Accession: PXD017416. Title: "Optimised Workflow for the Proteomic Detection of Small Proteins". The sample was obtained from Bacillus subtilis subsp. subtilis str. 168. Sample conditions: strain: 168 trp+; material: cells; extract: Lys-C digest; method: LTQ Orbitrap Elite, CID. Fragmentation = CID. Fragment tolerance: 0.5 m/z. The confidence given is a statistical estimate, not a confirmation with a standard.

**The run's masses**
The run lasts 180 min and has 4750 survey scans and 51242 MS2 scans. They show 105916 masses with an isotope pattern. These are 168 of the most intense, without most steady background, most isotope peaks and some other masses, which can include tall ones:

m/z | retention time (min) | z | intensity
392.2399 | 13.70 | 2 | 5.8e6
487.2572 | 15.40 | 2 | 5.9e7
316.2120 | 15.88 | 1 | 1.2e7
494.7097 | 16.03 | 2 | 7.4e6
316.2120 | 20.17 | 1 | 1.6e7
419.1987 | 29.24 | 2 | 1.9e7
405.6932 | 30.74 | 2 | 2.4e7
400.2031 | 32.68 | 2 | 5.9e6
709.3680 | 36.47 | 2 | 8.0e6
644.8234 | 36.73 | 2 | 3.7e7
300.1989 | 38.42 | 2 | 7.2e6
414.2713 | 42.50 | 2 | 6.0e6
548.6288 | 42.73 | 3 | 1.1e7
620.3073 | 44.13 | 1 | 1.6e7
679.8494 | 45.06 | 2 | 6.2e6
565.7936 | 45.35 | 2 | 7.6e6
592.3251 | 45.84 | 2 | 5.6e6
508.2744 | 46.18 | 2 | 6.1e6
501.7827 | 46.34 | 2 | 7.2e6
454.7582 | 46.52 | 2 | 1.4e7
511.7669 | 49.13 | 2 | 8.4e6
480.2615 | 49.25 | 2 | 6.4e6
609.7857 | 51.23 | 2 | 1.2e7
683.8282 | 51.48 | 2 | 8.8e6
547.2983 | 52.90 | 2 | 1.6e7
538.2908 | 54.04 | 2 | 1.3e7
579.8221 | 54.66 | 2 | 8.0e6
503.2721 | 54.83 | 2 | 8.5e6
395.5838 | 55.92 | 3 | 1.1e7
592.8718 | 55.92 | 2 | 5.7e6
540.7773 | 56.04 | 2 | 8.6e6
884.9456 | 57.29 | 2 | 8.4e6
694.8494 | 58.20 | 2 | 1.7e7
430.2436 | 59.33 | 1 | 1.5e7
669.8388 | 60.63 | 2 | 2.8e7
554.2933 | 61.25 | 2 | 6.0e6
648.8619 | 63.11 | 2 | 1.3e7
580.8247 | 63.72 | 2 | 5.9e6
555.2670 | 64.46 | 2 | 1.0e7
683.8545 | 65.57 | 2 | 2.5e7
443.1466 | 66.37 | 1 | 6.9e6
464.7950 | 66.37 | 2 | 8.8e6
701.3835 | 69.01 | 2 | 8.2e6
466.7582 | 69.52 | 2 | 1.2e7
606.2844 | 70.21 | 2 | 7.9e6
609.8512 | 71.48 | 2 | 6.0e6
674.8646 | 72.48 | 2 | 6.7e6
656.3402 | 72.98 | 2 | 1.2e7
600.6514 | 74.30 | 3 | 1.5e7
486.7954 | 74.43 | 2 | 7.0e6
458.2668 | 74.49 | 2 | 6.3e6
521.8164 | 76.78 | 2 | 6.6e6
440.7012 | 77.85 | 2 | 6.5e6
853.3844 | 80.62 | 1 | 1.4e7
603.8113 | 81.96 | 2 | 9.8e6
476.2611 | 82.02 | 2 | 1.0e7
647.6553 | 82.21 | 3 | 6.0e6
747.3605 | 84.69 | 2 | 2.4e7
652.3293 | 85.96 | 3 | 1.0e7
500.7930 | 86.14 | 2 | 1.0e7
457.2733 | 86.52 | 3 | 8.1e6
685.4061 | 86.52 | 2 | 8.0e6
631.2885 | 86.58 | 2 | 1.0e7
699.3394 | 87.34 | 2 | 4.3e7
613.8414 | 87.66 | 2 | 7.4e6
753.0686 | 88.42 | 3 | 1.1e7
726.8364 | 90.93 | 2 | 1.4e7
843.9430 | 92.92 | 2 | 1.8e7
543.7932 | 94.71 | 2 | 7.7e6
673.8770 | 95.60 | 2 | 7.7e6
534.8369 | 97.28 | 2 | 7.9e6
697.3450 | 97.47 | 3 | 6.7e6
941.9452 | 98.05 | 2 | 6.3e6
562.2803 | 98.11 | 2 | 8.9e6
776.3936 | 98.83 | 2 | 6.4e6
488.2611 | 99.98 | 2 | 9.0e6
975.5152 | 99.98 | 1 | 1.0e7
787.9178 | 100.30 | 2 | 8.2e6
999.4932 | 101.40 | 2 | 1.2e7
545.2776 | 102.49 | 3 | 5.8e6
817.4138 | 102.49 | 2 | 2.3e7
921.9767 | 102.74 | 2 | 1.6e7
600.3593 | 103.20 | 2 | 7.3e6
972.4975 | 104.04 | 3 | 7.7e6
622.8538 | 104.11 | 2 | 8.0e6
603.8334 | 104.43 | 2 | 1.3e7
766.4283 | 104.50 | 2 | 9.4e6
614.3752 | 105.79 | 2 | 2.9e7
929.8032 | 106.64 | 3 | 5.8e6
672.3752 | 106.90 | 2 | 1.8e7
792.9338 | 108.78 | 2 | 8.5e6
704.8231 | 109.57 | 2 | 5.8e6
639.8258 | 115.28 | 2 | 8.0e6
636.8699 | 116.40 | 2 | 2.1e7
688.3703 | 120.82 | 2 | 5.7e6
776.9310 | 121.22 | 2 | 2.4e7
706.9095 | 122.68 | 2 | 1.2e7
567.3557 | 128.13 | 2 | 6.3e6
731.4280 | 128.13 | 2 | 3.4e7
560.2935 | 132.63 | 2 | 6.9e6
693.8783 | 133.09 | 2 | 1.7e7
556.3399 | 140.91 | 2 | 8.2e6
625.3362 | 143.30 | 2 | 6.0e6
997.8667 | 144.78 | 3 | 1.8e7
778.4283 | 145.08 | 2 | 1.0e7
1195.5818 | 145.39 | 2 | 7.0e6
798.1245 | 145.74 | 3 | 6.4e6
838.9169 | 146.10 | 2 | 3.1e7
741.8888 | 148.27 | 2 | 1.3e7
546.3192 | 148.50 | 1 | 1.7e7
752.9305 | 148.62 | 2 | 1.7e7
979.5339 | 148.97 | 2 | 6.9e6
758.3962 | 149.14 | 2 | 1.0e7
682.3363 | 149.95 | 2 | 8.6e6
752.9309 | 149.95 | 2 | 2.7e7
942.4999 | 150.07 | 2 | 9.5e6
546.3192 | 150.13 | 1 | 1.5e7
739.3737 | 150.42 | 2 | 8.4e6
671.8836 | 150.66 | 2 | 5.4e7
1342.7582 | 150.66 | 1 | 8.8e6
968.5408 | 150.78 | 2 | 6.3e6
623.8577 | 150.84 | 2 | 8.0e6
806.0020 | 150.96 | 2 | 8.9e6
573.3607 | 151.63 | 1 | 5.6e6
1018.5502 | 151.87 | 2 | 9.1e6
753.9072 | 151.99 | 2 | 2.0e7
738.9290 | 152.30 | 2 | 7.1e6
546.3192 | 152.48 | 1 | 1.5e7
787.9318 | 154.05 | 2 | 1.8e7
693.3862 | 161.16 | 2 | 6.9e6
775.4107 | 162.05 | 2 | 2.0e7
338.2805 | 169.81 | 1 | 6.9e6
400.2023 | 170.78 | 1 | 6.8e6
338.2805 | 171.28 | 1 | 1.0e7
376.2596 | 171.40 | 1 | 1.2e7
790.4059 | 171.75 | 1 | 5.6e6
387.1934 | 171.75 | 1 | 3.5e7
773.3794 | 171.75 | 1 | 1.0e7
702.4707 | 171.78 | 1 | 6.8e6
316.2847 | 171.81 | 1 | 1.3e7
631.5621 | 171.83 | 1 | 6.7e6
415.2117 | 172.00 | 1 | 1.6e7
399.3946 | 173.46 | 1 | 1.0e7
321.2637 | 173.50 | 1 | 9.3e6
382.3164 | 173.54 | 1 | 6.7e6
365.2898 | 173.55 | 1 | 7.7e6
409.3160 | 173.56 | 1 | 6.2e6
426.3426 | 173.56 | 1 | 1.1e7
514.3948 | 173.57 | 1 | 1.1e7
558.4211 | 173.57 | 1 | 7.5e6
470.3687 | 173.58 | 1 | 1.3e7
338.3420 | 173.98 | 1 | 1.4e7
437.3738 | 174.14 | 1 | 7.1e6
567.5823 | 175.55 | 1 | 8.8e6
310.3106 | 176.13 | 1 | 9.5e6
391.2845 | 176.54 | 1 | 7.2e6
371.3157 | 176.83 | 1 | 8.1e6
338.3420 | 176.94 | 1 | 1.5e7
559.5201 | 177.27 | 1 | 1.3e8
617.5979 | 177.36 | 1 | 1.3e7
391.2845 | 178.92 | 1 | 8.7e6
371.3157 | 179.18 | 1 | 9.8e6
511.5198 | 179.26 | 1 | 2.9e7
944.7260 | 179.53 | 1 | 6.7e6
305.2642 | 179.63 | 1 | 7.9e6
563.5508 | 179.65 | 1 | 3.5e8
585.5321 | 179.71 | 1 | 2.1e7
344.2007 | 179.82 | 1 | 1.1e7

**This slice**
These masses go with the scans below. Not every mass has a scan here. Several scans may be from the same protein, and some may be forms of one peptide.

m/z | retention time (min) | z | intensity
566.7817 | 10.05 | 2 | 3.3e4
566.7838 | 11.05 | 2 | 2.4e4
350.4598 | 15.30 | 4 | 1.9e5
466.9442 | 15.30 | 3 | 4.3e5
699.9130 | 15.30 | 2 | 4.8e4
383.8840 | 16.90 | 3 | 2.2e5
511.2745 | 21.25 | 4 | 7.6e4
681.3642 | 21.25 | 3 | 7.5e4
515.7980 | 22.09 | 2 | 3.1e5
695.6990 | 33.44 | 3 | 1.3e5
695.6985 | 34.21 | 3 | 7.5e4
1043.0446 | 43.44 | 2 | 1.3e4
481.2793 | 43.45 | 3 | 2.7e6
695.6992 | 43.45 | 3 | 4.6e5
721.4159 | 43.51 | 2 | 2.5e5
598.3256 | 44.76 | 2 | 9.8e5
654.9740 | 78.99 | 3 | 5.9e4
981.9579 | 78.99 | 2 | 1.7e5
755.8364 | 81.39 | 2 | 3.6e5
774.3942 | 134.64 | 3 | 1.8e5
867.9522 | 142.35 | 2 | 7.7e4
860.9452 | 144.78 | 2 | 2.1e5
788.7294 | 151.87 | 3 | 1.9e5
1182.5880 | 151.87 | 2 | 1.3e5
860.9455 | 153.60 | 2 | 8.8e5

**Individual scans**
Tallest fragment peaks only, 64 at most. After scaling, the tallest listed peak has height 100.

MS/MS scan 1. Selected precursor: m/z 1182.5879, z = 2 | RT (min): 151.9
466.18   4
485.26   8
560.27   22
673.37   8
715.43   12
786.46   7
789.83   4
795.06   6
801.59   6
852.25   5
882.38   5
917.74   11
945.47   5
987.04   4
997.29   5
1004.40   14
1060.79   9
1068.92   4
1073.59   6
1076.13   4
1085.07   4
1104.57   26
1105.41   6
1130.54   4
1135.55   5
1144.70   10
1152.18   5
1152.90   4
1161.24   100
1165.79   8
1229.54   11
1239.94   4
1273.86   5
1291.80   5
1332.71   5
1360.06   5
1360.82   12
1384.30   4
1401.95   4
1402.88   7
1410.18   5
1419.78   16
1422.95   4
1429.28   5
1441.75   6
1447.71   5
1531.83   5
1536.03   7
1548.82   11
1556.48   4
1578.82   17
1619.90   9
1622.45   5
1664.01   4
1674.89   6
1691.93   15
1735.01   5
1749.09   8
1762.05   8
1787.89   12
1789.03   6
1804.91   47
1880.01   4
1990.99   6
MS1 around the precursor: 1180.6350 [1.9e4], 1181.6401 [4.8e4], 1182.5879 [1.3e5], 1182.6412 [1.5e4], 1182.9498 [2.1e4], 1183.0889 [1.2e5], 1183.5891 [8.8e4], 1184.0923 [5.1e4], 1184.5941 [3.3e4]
Annotation: 560.27 [y5], 673.37 [y6], 715.43 [b12-H2O++], 786.46 [y7], 917.74 [y8], 945.47 [b8], 997.29 [y17++], 1004.40 [y9], 1073.59 [b9], 1104.57 [y19++], 1135.55 [y10], 1229.54 [b10], 1273.86 [y11-H2O], 1291.80 [y11], 1332.71 [a11], 1360.82 [b11], 1402.88 [y12-NH3], 1419.78 [y12], 1447.71 [b12], 1531.83 [y13-NH3], 1548.82 [y13], 1578.82 [b13], 1619.90 [y14], 1674.89 [b14-NH3], 1691.93 [b14], 1749.09 [y15], 1787.89 [b15-NH3], 1789.03 [b15-NH3 isotope], 1804.91 [b15], 1880.01 [y16], 1990.99 [b17]
Best match: (+43.01)-ISQLMEAEQRMSMLIGELNK
Match confidence: strong, 85%
Could also be: something unlisted [very weak, 15%]

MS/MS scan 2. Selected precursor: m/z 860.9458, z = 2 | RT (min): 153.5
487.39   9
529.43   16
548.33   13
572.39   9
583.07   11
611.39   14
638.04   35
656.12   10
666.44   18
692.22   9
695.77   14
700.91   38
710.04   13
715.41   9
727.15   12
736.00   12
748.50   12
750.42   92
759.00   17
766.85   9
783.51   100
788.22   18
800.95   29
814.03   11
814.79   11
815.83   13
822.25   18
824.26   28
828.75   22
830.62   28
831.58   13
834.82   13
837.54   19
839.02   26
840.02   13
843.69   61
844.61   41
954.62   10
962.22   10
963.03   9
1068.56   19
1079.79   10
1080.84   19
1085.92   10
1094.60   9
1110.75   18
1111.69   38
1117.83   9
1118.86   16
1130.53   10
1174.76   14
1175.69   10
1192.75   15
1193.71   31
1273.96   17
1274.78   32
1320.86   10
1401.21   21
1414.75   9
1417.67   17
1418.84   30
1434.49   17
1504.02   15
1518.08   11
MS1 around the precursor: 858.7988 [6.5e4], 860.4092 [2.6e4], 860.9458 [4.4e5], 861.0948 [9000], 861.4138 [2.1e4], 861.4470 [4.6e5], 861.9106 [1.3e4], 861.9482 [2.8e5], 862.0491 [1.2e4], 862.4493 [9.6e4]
Annotation: 529.43 [b4], 611.39 [y6], 1110.75 [b9], 1192.75 [y11], 1273.96 [b10], 1320.86 [y12], 1417.67 [b12]
Best match: (+43.01)-IIMKPLEELYGSVEG
Match confidence: weak, 40%
Could also be: something unlisted [weak, 60%]

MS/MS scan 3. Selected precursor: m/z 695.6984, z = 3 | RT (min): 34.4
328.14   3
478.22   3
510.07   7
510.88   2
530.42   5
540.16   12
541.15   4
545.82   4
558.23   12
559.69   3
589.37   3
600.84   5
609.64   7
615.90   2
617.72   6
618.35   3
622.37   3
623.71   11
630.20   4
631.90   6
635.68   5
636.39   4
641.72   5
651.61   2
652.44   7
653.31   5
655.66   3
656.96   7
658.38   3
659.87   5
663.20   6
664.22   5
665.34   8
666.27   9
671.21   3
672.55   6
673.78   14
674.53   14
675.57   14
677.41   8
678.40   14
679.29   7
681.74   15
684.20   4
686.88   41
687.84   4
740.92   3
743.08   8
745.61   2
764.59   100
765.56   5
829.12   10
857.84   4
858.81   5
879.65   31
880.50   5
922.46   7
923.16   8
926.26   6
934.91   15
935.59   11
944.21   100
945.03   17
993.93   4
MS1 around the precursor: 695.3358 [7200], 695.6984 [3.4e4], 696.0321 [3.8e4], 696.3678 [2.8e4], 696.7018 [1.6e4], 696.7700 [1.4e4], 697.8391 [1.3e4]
Annotation: 328.14 [b3], 540.16 [b5-H2O], 541.15 [b5-H2O isotope], 558.23 [b5], 623.71 [b19+++ or y19-H2O+++], 658.38 [y7], 678.40 [y14-H2O++], 686.88 [y14++], 764.59 [y16++], 829.12 [y17++], 879.65 [y18++], 934.91 [b19++ or y19-H2O++], 944.21 [y19++]
Best match: VVETEPGIK(+43.01)GDTASGGTKPAK
Match confidence: moderate, 70%
Could also be: something unlisted [very weak, 30%]

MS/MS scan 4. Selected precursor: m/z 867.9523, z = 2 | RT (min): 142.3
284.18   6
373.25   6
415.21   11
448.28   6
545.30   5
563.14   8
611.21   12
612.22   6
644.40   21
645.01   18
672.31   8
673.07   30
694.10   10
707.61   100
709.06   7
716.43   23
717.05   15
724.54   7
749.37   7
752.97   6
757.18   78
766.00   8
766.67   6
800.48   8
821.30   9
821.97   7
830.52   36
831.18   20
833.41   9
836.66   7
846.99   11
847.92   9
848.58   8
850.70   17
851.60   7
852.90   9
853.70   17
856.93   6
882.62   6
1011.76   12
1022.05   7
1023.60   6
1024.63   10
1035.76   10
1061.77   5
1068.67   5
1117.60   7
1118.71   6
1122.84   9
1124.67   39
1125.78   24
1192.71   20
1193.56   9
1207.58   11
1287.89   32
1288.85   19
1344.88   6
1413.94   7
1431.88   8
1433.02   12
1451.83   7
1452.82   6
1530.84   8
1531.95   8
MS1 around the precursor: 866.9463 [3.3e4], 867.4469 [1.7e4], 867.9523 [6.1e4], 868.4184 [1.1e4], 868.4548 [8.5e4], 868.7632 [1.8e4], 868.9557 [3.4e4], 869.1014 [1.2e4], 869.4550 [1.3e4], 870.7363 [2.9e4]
Annotation: 284.18 [b2], 373.25 [y4-H2O], 415.21 [b3], 448.28 [y5], 563.14 [b9++], 611.21 [y6], 612.22 [y6 isotope], 673.07 [b11++], 707.61 [b12-H2O++], 724.54 [y7], 757.18 [b13-H2O++], 766.00 [b13++], 830.52 [b14++], 853.70 [y8], 882.62 [b7], 1011.76 [b8], 1124.67 [b9], 1125.78 [b9 isotope], 1192.71 [y11], 1193.56 [y11 isotope], 1287.89 [b10], 1288.85 [b10 isotope], 1344.88 [b11], 1413.94 [b12-H2O], 1431.88 [b12], 1451.83 [y13], 1452.82 [y13 isotope], 1530.84 [b13], 1531.95 [b13 isotope]
Best match: (+57.02)-IIMKPLEELYGSVEG
Match confidence: moderate, 65%
Could also be: something unlisted [very weak, 35%]

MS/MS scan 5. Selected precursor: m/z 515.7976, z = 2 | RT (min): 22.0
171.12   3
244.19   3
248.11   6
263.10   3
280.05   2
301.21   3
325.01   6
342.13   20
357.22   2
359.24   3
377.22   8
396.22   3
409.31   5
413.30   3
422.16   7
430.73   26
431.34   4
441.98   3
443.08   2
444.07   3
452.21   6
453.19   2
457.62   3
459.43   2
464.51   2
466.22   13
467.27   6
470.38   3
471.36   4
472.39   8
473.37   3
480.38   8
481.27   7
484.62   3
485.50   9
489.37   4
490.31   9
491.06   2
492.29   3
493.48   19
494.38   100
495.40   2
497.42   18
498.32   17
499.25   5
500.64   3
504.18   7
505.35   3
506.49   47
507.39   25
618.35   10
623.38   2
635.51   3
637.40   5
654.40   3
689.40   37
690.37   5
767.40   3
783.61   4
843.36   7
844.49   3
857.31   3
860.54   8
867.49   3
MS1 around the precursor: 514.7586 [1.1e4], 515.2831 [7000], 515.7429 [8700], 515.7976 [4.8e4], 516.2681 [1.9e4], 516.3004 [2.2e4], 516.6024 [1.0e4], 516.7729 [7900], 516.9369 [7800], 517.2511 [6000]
Annotation: 171.12 [b2], 248.11 [y2], 342.13 [b3], 359.24 [y3-H2O], 377.22 [y3], 396.22 [b4-NH3], 413.30 [b4], 430.73 [y7++], 466.22 [y8++], 472.39 [y4-H2O], 490.31 [y4], 506.49 [prec-H2O++], 618.35 [y5], 637.40 [b6-NH3], 654.40 [b6], 689.40 [y6], 690.37 [y6 isotope], 860.54 [y7], 867.49 [b8-NH3]
Best match: VAK(+43.01)AQIETK
Match confidence: strong, 90%

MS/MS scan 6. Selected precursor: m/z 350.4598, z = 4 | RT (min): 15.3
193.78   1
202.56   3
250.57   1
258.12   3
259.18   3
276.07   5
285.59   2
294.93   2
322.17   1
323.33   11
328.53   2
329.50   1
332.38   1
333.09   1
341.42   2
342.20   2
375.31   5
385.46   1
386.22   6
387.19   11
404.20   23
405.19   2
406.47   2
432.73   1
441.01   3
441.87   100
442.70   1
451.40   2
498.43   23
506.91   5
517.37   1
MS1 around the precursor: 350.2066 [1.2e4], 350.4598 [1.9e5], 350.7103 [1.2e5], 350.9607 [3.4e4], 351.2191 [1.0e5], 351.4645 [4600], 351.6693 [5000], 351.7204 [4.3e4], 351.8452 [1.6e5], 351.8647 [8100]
Annotation: 202.56 [y3++], 258.12 [y2-H2O], 276.07 [y2], 323.33 [y6++], 386.22 [y3-H2O], 387.19 [y3-NH3], 404.20 [y3], 405.19 [y3 isotope], 406.47 [b7++], 441.87 [b8++], 498.43 [b9++]
Best match: LRNLRTGAIQEK
Match confidence: very strong, 99%

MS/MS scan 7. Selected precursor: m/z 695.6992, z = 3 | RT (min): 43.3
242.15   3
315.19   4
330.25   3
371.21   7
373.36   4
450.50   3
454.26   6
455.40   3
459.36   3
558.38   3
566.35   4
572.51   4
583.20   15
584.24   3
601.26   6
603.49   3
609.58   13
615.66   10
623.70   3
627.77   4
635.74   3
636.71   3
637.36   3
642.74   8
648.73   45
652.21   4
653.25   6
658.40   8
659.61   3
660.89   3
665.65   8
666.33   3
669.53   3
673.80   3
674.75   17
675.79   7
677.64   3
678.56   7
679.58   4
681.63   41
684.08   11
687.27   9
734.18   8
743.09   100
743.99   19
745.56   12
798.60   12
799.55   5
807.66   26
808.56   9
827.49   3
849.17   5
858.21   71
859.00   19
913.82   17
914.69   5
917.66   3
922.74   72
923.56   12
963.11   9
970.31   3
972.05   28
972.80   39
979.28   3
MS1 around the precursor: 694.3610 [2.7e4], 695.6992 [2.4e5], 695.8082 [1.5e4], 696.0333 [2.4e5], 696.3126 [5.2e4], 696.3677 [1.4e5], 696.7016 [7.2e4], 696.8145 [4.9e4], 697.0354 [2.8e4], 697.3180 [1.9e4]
Annotation: 242.15 [b2], 315.19 [y3], 371.21 [b3], 454.26 [b4-H2O], 459.36 [y10++], 609.58 [y13++], 615.66 [y19+++], 648.73 [y20+++], 658.40 [y7], 743.09 [y16++ or b15++], 745.56 [y8], 798.60 [y17-H2O++ or y9-H2O], 807.66 [y17++], 858.21 [y18++], 913.82 [y19-H2O++ or y19-NH3++], 922.74 [y19++], 963.11 [y20-H2O++], 972.05 [y20++]
Best match: (+43.01)-VVETEPGIKGDTASGGTKPAK
Match confidence: strong, 85%
Could also be: something unlisted [very weak, 15%]

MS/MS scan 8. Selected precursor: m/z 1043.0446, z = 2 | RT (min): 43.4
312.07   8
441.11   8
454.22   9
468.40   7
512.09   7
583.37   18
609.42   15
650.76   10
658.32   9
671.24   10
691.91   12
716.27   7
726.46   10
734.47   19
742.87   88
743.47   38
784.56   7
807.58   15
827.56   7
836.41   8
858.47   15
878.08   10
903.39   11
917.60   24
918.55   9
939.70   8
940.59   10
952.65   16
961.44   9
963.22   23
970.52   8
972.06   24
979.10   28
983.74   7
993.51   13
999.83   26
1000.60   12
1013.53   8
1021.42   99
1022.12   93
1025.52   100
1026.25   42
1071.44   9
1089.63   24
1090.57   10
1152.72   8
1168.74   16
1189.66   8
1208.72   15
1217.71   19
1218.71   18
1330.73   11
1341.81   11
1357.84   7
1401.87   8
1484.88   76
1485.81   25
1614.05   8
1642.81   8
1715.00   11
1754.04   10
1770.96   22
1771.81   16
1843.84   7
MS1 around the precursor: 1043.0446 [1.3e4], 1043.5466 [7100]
Same neutral mass as scan 7, in a different charge state and at about the same time. Shared peaks include that scan's y7, y13++, y17++ and y20++.
Annotation: 454.22 [b4-H2O], 583.37 [b5-H2O], 609.42 [y13++], 658.32 [y7], 742.87 [y16++ or b15++], 807.58 [y17++], 917.60 [y10], 918.55 [y10 isotope], 963.22 [y20-H2O++], 972.06 [y20++], 1089.63 [y12], 1090.57 [y12 isotope], 1168.74 [b11], 1217.71 [y13], 1218.71 [y13 isotope], 1330.73 [y14], 1484.88 [y16], 1485.81 [y16 isotope], 1614.05 [y17], 1642.81 [b17], 1715.00 [y18], 1770.96 [b18], 1771.81 [b18 isotope]
Best match: (+43.01)-VVETEPGIKGDTASGGTKPAK
Match confidence: moderate, 80%
Could also be: something unlisted [very weak, 20%]

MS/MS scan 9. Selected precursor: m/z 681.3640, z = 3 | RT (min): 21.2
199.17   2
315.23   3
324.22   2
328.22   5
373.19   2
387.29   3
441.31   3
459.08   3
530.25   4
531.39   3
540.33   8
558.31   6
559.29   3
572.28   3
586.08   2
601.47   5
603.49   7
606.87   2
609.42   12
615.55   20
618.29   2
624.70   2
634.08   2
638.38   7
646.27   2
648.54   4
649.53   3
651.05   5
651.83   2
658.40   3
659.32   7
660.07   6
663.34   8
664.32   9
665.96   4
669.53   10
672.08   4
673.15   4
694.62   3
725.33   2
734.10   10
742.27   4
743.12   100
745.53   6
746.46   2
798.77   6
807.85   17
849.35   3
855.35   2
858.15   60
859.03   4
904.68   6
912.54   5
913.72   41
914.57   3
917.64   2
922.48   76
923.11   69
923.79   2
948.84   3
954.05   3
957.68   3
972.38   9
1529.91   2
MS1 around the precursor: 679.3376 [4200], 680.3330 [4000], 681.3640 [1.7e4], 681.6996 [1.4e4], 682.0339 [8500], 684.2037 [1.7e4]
Against scan 7, this peptide measures about 43.01 Da lighter. Recurring here: scan 7's y3, y7, y8, y17++, y18++, y19++, y19+++ and y20++. Shifted by that mass: scan 7's b2 to 199.17, b3 to 328.22.
Annotation: 199.17 [b2], 315.23 [y3], 328.22 [b3], 540.33 [b5-H2O], 558.31 [b5], 559.29 [b5 isotope], 601.47 [y6], 609.42 [y13++ or b19+++], 615.55 [y19+++], 658.40 [y7], 665.96 [y14++], 734.10 [y16-H2O++], 743.12 [y16++], 745.53 [y8], 746.46 [y8 isotope], 807.85 [y17++], 858.15 [y18++], 917.64 [y10], 922.48 [y19++], 948.84 [b20++], 972.38 [y20++]
Best match: VVETEPGIKGDTASGGTKPAK
Match confidence: very strong, 99%

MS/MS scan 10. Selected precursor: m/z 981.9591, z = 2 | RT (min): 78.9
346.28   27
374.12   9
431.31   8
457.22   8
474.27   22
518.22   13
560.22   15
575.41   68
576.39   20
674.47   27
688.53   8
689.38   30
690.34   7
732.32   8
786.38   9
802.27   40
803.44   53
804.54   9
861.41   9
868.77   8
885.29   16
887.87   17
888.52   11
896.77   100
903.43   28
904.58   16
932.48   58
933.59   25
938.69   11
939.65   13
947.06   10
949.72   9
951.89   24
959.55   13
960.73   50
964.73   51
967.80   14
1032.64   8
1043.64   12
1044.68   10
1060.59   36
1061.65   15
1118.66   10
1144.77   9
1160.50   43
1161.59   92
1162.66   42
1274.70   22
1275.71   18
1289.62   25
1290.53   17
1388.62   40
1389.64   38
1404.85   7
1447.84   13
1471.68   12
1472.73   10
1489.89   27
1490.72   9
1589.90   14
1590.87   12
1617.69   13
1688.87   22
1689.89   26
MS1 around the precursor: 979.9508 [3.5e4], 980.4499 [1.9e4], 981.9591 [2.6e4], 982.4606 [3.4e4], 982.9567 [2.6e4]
Annotation: 346.28 [y3], 374.12 [b3], 431.31 [b4], 457.22 [y4-NH3], 474.27 [y4], 560.22 [b5], 575.41 [y5], 576.39 [y5 isotope], 674.47 [y6], 689.38 [b6], 690.34 [b6 isotope], 786.38 [y7-NH3 or y14-H2O++], 802.27 [b7], 803.44 [y7], 804.54 [y7 isotope], 896.77 [y16++], 903.43 [b8], 904.58 [b8 isotope], 932.48 [y8], 933.59 [y8 isotope], 1043.64 [y9-NH3], 1044.68 [y9-NH3 isotope], 1060.59 [y9], 1061.65 [y9 isotope], 1160.50 [b10], 1161.59 [y10], 1162.66 [y10 isotope], 1274.70 [y11], 1275.71 [y11 isotope], 1289.62 [b11], 1290.53 [b11 isotope], 1388.62 [b12], 1389.64 [b12 isotope], 1471.68 [b13-H2O], 1472.73 [b13-H2O isotope], 1589.90 [y14], 1590.87 [y14 isotope], 1617.69 [b14], 1688.87 [b15], 1689.89 [b15 isotope]
Best match: (+43.01)-QMAGEEITQEEVTQAQK
Match confidence: strong, 90%

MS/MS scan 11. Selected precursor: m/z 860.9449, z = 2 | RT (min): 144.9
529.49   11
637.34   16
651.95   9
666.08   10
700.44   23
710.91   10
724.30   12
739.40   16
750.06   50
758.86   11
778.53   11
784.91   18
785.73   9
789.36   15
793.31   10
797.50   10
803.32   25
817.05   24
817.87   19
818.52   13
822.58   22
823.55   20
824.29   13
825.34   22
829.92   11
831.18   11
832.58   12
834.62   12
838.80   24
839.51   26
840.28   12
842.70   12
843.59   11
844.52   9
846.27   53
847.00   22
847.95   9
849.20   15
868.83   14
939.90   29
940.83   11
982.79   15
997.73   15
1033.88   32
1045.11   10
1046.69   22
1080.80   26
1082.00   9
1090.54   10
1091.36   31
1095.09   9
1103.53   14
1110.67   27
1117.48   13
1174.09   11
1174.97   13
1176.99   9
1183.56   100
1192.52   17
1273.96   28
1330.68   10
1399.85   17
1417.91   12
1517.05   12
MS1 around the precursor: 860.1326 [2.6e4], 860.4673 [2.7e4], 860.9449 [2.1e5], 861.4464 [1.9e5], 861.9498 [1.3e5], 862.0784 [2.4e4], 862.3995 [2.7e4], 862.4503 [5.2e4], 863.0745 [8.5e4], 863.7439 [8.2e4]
Annotation: 529.49 [b4], 724.30 [y7], 739.40 [b6], 750.06 [b13-H2O++], 997.73 [b8], 1110.67 [b9], 1192.52 [y11], 1330.68 [b11], 1417.91 [b12]
Best match: (+43.01)-IIMKPLEELYGSVEG
Match confidence: strong, 85%
Could also be: something unlisted [very weak, 15%]

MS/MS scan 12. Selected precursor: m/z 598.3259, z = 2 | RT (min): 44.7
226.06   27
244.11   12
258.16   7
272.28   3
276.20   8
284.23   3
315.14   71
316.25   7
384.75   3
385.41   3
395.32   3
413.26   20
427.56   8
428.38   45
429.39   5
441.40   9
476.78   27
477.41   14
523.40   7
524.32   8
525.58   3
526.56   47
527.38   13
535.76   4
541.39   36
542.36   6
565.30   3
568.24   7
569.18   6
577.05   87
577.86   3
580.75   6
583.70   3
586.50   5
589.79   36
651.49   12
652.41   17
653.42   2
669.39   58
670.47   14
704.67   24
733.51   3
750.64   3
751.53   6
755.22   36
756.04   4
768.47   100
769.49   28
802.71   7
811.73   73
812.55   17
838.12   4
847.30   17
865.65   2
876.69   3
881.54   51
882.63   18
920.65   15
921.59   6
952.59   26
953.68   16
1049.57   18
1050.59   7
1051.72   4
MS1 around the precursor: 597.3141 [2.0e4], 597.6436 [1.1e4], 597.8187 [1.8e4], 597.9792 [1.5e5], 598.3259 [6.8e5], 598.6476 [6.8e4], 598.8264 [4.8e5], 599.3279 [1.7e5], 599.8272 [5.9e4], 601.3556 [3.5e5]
Annotation: 226.06 [b2-H2O], 244.11 [b2], 258.16 [y2-H2O], 276.20 [y2], 315.14 [b3], 384.75 [y6++], 395.32 [y3-H2O], 413.26 [y3], 428.38 [b4], 429.39 [b4 isotope], 441.40 [y7++], 476.78 [y8++], 523.40 [y4-H2O], 524.32 [y4-NH3], 526.56 [y9++], 527.38 [b5], 541.39 [y4], 542.36 [y4 isotope], 589.79 [prec-H2O++], 652.41 [y5-NH3], 653.42 [y5-NH3 isotope], 669.39 [y5], 670.47 [y5 isotope], 768.47 [y6], 769.49 [y6 isotope], 881.54 [y7], 882.63 [y7 isotope], 920.65 [b8], 921.59 [b8 isotope], 952.59 [y8], 953.68 [y8 isotope], 1049.57 [b9], 1050.59 [b9 isotope]
Best match: (+43.01)-TVALVQQHEK
Match confidence: strong, 90%

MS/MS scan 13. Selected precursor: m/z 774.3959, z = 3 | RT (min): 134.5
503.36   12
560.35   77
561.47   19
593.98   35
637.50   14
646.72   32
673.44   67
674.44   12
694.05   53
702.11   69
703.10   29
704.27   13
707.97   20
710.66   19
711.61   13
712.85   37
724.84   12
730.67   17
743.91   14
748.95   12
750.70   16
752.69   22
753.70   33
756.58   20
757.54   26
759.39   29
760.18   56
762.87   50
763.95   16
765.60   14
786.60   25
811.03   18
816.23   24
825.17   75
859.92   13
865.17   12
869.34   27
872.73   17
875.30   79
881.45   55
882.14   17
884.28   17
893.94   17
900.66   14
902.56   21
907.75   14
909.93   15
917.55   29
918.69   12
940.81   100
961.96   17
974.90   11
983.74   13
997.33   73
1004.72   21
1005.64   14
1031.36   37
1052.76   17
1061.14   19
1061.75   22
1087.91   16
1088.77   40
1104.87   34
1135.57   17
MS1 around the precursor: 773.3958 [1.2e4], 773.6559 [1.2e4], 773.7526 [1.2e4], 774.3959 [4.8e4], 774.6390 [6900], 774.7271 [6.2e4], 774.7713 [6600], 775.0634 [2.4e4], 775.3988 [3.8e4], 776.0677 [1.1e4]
Against scan 1, the neutral mass is about 43.00 Da lighter. Recurring here: scan 1's y5, y6, y7, y8, y9, y10, y17++ and y19++. Moved by the same mass: that scan's b8 to 902.56.
Annotation: 503.36 [y4], 560.35 [y5], 561.47 [y5 isotope], 593.98 [b10++], 646.72 [y11++], 673.44 [y6], 674.44 [y6 isotope], 694.05 [b12-H2O++], 710.66 [y12++], 786.60 [y7], 825.17 [b14++], 875.30 [y15++], 881.45 [b15++], 902.56 [b8], 909.93 [b16++], 917.55 [y8], 918.69 [y8 isotope], 940.81 [y16++], 997.33 [y17++], 1004.72 [y9], 1005.64 [y9 isotope], 1031.36 [b18++], 1061.14 [y18++], 1104.87 [y19++], 1135.57 [y10]
Best match: ISQLMEAEQRMSMLIGELNK
Match confidence: very strong, 99%

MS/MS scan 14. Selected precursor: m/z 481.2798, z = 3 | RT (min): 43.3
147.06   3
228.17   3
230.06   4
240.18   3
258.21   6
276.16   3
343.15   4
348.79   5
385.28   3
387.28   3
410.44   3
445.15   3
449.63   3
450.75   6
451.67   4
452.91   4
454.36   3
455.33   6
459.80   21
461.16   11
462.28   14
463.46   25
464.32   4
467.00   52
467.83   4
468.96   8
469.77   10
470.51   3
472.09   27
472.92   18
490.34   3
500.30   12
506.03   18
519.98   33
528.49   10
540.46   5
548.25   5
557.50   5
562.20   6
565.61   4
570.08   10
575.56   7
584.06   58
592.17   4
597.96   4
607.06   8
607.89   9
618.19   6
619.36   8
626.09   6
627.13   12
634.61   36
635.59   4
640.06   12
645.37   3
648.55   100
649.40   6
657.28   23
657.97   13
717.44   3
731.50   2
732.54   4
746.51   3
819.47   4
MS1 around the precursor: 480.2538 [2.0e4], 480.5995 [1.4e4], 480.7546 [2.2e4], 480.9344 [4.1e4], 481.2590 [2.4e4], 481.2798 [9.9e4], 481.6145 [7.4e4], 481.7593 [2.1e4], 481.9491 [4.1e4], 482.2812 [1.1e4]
Compared with scan 6, the neutral mass is about 43.01 Da heavier. The peaks in common include scan 6's y2. Shifted by that mass, divided by the ion's charge: that scan's b8++ to 463.46, b9++ to 519.98.
Annotation: 147.06 [y1], 276.16 [y2], 463.46 [b8++], 500.30 [y4-NH3], 519.98 [b9++], 540.46 [b4], 584.06 [b10++], 634.61 [y11-H2O++], 645.37 [y6], 648.55 [b11++], 746.51 [y7]
Best match: (+43.01)-LRNLRTGAIQEK
Match confidence: strong, 85%
Could also be: something unlisted [very weak, 15%]

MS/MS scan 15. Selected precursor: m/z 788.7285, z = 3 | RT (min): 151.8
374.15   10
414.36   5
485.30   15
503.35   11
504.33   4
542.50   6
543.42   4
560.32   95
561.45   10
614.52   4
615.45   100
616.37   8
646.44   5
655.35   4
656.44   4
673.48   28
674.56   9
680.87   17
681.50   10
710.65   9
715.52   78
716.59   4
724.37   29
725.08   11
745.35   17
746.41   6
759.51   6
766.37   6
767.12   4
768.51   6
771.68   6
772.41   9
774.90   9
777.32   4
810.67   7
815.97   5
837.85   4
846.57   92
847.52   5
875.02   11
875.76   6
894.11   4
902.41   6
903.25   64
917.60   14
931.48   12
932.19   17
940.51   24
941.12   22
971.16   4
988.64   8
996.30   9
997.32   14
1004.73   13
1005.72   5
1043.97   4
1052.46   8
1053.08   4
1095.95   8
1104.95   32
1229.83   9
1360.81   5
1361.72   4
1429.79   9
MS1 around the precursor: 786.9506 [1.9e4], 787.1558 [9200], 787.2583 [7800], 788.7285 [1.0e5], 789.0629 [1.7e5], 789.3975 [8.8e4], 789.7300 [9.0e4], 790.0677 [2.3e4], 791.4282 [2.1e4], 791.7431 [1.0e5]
Same neutral mass as scan 1, at another charge and at about the same time. The peaks in common include that scan's b11, y5, y6, y8, y9, y17++ and y19++.
Annotation: 374.15 [y3], 485.30 [b4], 503.35 [y4], 504.33 [y4 isotope], 560.32 [y5], 561.45 [y5 isotope], 615.45 [b10++], 616.37 [b5], 646.44 [y11++], 655.35 [y6-H2O], 673.48 [y6], 674.56 [y6 isotope], 680.87 [b11++], 710.65 [y12++], 715.52 [b12-H2O++], 724.37 [b12++], 745.35 [b6], 746.41 [b6 isotope], 768.51 [y7-H2O], 774.90 [y13++], 810.67 [y14++], 846.57 [b14++], 875.02 [y15++], 894.11 [b15-H2O++], 903.25 [b15++], 917.60 [y8], 931.48 [b16++ or y16-H2O++], 940.51 [y16++], 996.30 [b17++], 997.32 [y17++], 1004.73 [y9], 1005.72 [y9 isotope], 1104.95 [y19++], 1360.81 [b11], 1361.72 [b11 isotope], 1429.79 [b12-H2O]
Best match: (+43.01)-ISQLMEAEQRMSMLIGELNK
Match confidence: strong, 85%
Could also be: something unlisted [very weak, 15%]

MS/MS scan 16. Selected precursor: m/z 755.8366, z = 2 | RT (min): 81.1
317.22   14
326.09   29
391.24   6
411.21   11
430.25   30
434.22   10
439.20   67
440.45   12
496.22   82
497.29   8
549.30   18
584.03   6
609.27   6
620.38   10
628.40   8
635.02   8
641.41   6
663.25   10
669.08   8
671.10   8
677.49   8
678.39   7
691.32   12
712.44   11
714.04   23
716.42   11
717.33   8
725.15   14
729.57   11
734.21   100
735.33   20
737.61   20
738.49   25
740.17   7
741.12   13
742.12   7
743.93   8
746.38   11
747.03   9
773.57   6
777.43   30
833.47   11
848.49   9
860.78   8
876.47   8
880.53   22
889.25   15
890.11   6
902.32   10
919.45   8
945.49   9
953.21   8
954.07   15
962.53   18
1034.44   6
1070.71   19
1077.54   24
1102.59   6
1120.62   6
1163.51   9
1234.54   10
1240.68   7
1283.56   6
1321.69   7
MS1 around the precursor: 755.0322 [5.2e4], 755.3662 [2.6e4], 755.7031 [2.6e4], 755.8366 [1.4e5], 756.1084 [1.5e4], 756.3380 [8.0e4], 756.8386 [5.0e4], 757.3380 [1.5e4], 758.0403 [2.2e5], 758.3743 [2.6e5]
Annotation: none made
Best match: unknown

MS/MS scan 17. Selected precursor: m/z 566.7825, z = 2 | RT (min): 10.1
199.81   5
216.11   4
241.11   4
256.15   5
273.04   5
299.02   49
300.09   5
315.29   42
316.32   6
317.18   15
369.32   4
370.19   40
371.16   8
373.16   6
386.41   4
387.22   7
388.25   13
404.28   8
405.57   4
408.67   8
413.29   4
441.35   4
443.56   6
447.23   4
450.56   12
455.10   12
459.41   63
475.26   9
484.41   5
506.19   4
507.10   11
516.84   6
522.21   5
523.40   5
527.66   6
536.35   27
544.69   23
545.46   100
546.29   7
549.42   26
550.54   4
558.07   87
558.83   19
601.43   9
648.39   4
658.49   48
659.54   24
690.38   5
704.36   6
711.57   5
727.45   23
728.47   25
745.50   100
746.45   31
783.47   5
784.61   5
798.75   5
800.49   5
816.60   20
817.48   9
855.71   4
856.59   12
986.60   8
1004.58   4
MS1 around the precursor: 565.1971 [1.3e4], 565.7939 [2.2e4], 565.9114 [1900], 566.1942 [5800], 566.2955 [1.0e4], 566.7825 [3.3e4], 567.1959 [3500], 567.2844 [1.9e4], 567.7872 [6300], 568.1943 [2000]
Relative to scan 7, the neutral mass is about 952.53 Da lighter. Recurring here: scan 7's y3, y7, y8 and y10++.
Annotation: 216.11 [b2], 315.29 [y3], 317.18 [b3], 370.19 [b4-H2O], 371.16 [b4-H2O isotope], 388.25 [b4], 447.23 [a5], 450.56 [y10-H2O++], 459.41 [y10++], 475.26 [b5], 516.84 [y11++], 558.07 [prec-H2O++], 601.43 [y6], 658.49 [y7], 659.54 [y7 isotope], 690.38 [b8], 727.45 [y8-H2O], 728.47 [y8-NH3], 745.50 [y8], 746.45 [y8 isotope], 800.49 [b9-H2O], 816.60 [y9], 817.48 [y9 isotope], 986.60 [b11]
Best match: (+43.01)-GDTASGGTKPAK
Match confidence: strong, 90%

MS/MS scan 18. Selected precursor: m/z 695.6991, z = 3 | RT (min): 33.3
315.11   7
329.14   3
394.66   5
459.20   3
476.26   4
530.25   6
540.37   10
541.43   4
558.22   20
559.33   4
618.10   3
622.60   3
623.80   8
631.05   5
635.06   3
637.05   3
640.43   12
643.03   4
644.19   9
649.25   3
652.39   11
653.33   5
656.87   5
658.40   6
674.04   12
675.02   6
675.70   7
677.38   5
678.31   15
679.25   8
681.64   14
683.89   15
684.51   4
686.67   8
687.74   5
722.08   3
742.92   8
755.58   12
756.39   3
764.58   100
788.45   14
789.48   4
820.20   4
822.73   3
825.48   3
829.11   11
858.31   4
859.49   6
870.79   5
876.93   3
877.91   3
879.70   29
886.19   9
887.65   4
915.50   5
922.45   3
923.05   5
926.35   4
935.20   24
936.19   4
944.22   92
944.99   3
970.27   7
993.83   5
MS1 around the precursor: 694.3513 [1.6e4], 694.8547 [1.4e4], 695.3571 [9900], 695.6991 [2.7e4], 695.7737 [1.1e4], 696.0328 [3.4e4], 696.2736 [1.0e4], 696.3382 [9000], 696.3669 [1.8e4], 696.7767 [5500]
Relative to scan 9, this peptide measures about 43.01 Da heavier. The peaks in common include scan 9's b5 and y3. Shifted by that mass, divided by the ion's charge: that scan's y6 to 644.19, y8 to 788.45, y16++ to 764.58, y17++ to 829.11, y18++ to 879.70.
Annotation: 315.11 [y3], 558.22 [b5], 559.33 [b5 isotope], 640.43 [b13-H2O++], 644.19 [y6], 678.31 [y14-H2O++], 683.89 [b14-H2O++], 755.58 [y16-H2O++], 764.58 [y16++], 788.45 [y8], 789.48 [y8 isotope], 825.48 [b8], 829.11 [y17++], 859.49 [y9], 879.70 [y18++], 886.19 [b18++], 944.22 [y19++]
Best match: VVETEPGIKGDTASGGTK(+43.01)PAK
Match confidence: weak, 60%
Could also be: VVETEPGIK(+43.01)GDTASGGTKPAK [very weak, 5%]; something unlisted [very weak, 35%]

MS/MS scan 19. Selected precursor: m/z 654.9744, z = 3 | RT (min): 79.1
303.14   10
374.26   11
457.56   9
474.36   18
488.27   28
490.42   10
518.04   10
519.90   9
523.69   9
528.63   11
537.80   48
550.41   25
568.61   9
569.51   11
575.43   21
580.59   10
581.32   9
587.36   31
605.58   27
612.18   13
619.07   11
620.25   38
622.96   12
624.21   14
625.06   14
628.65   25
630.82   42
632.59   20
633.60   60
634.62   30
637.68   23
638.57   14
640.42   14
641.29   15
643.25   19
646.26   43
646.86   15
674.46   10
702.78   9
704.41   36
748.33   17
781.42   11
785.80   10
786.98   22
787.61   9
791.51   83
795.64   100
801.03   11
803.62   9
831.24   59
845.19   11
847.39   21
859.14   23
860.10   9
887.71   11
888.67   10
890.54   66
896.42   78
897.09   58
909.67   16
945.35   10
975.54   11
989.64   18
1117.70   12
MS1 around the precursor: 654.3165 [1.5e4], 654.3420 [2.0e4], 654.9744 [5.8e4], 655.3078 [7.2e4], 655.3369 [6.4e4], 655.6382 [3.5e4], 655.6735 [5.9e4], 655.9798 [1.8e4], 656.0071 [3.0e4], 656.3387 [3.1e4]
Same neutral mass as scan 10, at another charge and at about the same time. Recurring here: scan 10's b3, y4, y5, y6, y7 and y16++.
Annotation: 303.14 [b2], 374.26 [b3], 474.36 [y4], 575.43 [y5], 674.46 [y6], 795.64 [y14++], 803.62 [y7], 831.24 [y15++], 845.19 [b15++], 896.42 [y16++]
Best match: (+43.01)-QMAGEEITQEEVTQAQK
Match confidence: moderate, 70%
Could also be: something unlisted [very weak, 30%]

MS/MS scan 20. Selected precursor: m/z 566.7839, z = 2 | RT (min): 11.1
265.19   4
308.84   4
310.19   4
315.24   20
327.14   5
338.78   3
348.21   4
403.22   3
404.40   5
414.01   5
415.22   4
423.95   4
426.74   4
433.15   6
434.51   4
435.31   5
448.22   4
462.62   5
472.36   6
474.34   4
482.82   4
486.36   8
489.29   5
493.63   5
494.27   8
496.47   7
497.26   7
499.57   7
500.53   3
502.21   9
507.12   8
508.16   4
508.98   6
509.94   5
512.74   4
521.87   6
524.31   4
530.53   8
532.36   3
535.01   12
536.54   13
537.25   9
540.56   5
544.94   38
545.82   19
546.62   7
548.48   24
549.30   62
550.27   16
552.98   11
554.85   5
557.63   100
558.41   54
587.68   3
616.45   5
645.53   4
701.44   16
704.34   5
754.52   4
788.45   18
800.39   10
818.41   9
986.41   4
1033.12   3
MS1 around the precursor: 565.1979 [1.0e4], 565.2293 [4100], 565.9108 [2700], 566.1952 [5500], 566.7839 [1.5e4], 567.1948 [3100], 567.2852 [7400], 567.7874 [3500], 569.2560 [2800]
Annotation: 315.24 [y3], 327.14 [b4-H2O], 486.36 [y4], 489.29 [b6], 557.63 [prec-H2O++], 701.44 [y7], 788.45 [y8], 800.39 [b9-H2O], 818.41 [b9], 986.41 [b11]
Best match: GDTASGGTK(+43.01)PAK
Match confidence: strong, 90%

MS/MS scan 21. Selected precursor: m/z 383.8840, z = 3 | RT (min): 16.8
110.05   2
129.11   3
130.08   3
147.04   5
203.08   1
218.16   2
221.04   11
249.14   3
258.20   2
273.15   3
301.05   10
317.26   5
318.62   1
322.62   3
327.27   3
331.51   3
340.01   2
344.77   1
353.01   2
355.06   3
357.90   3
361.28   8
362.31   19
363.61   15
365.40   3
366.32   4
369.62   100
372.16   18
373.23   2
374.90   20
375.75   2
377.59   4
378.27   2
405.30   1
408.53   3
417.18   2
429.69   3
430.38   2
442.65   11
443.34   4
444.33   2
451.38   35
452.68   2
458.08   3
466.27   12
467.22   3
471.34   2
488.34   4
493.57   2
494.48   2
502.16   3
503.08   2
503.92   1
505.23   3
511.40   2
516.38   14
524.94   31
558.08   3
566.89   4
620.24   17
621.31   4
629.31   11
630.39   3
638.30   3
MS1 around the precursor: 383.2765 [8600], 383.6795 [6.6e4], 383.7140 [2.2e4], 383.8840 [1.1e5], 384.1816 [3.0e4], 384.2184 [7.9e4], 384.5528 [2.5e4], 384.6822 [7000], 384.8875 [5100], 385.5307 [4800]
Annotation: 147.04 [y1], 221.04 [a2], 249.14 [b2], 317.26 [y3], 451.38 [y8++], 488.34 [y4], 524.94 [y9++]
Best match: TFRAGEK(+43.01)VAK
Match confidence: strong, 90%

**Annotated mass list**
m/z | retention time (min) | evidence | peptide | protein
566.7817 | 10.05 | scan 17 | (+43.01)-GDTASGGTKPAK | efp
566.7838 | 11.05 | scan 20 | GDTASGGTK(+43.01)PAK | efp
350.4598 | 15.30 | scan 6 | LRNLRTGAIQEK | efp
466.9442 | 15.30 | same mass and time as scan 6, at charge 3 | LRNLRTGAIQEK | efp
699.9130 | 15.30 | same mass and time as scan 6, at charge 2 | LRNLRTGAIQEK | efp
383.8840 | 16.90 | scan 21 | TFRAGEK(+43.01)VAK | efp
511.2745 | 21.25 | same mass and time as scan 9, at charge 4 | VVETEPGIKGDTASGGTKPAK | efp
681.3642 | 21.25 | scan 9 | VVETEPGIKGDTASGGTKPAK | efp
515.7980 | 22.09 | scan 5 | VAK(+43.01)AQIETK | efp
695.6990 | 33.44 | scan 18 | VVETEPGIKGDTASGGTK(+43.01)PAK (uncertain) | efp, if the peptide is right
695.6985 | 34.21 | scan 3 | VVETEPGIK(+43.01)GDTASGGTKPAK (uncertain) | efp, if the peptide is right
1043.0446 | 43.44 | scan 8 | (+43.01)-VVETEPGIKGDTASGGTKPAK (uncertain) | efp, if the peptide is right
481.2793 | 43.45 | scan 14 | (+43.01)-LRNLRTGAIQEK | efp
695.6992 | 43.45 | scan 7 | (+43.01)-VVETEPGIKGDTASGGTKPAK | efp
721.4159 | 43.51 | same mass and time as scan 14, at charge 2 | (+43.01)-LRNLRTGAIQEK | efp
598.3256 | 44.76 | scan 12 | (+43.01)-TVALVQQHEK | yheA
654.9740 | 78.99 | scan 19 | (+43.01)-QMAGEEITQEEVTQAQK (uncertain) | yheA, if the peptide is right
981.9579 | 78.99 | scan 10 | (+43.01)-QMAGEEITQEEVTQAQK | yheA
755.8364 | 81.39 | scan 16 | unknown | -
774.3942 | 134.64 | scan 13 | ISQLMEAEQRMSMLIGELNK | yheA
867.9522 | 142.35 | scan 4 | (+57.02)-IIMKPLEELYGSVEG (uncertain) | yheA, if the peptide is right
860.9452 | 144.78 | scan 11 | (+43.01)-IIMKPLEELYGSVEG | yheA
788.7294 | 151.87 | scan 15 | (+43.01)-ISQLMEAEQRMSMLIGELNK | yheA
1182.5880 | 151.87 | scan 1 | (+43.01)-ISQLMEAEQRMSMLIGELNK | yheA
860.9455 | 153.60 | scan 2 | (+43.01)-IIMKPLEELYGSVEG (only a guess) | yheA, if the peptide is right

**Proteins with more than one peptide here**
- Scans 1, 10, 11, 12, 13 and 15: 4 peptides of UPF0342 protein YheA (yheA, O07542). These scans cover residues 56-117 of its 117 residues. Scans 2, 4 and 19 may belong here too.
- Scans 5, 6, 7, 9, 14, 17, 20 and 21: 5 peptides of Elongation factor P (efp, P49778). These scans cover residues 41-68 and 133-153 of its 185 residues. Scans 3, 8 and 18 may belong here too.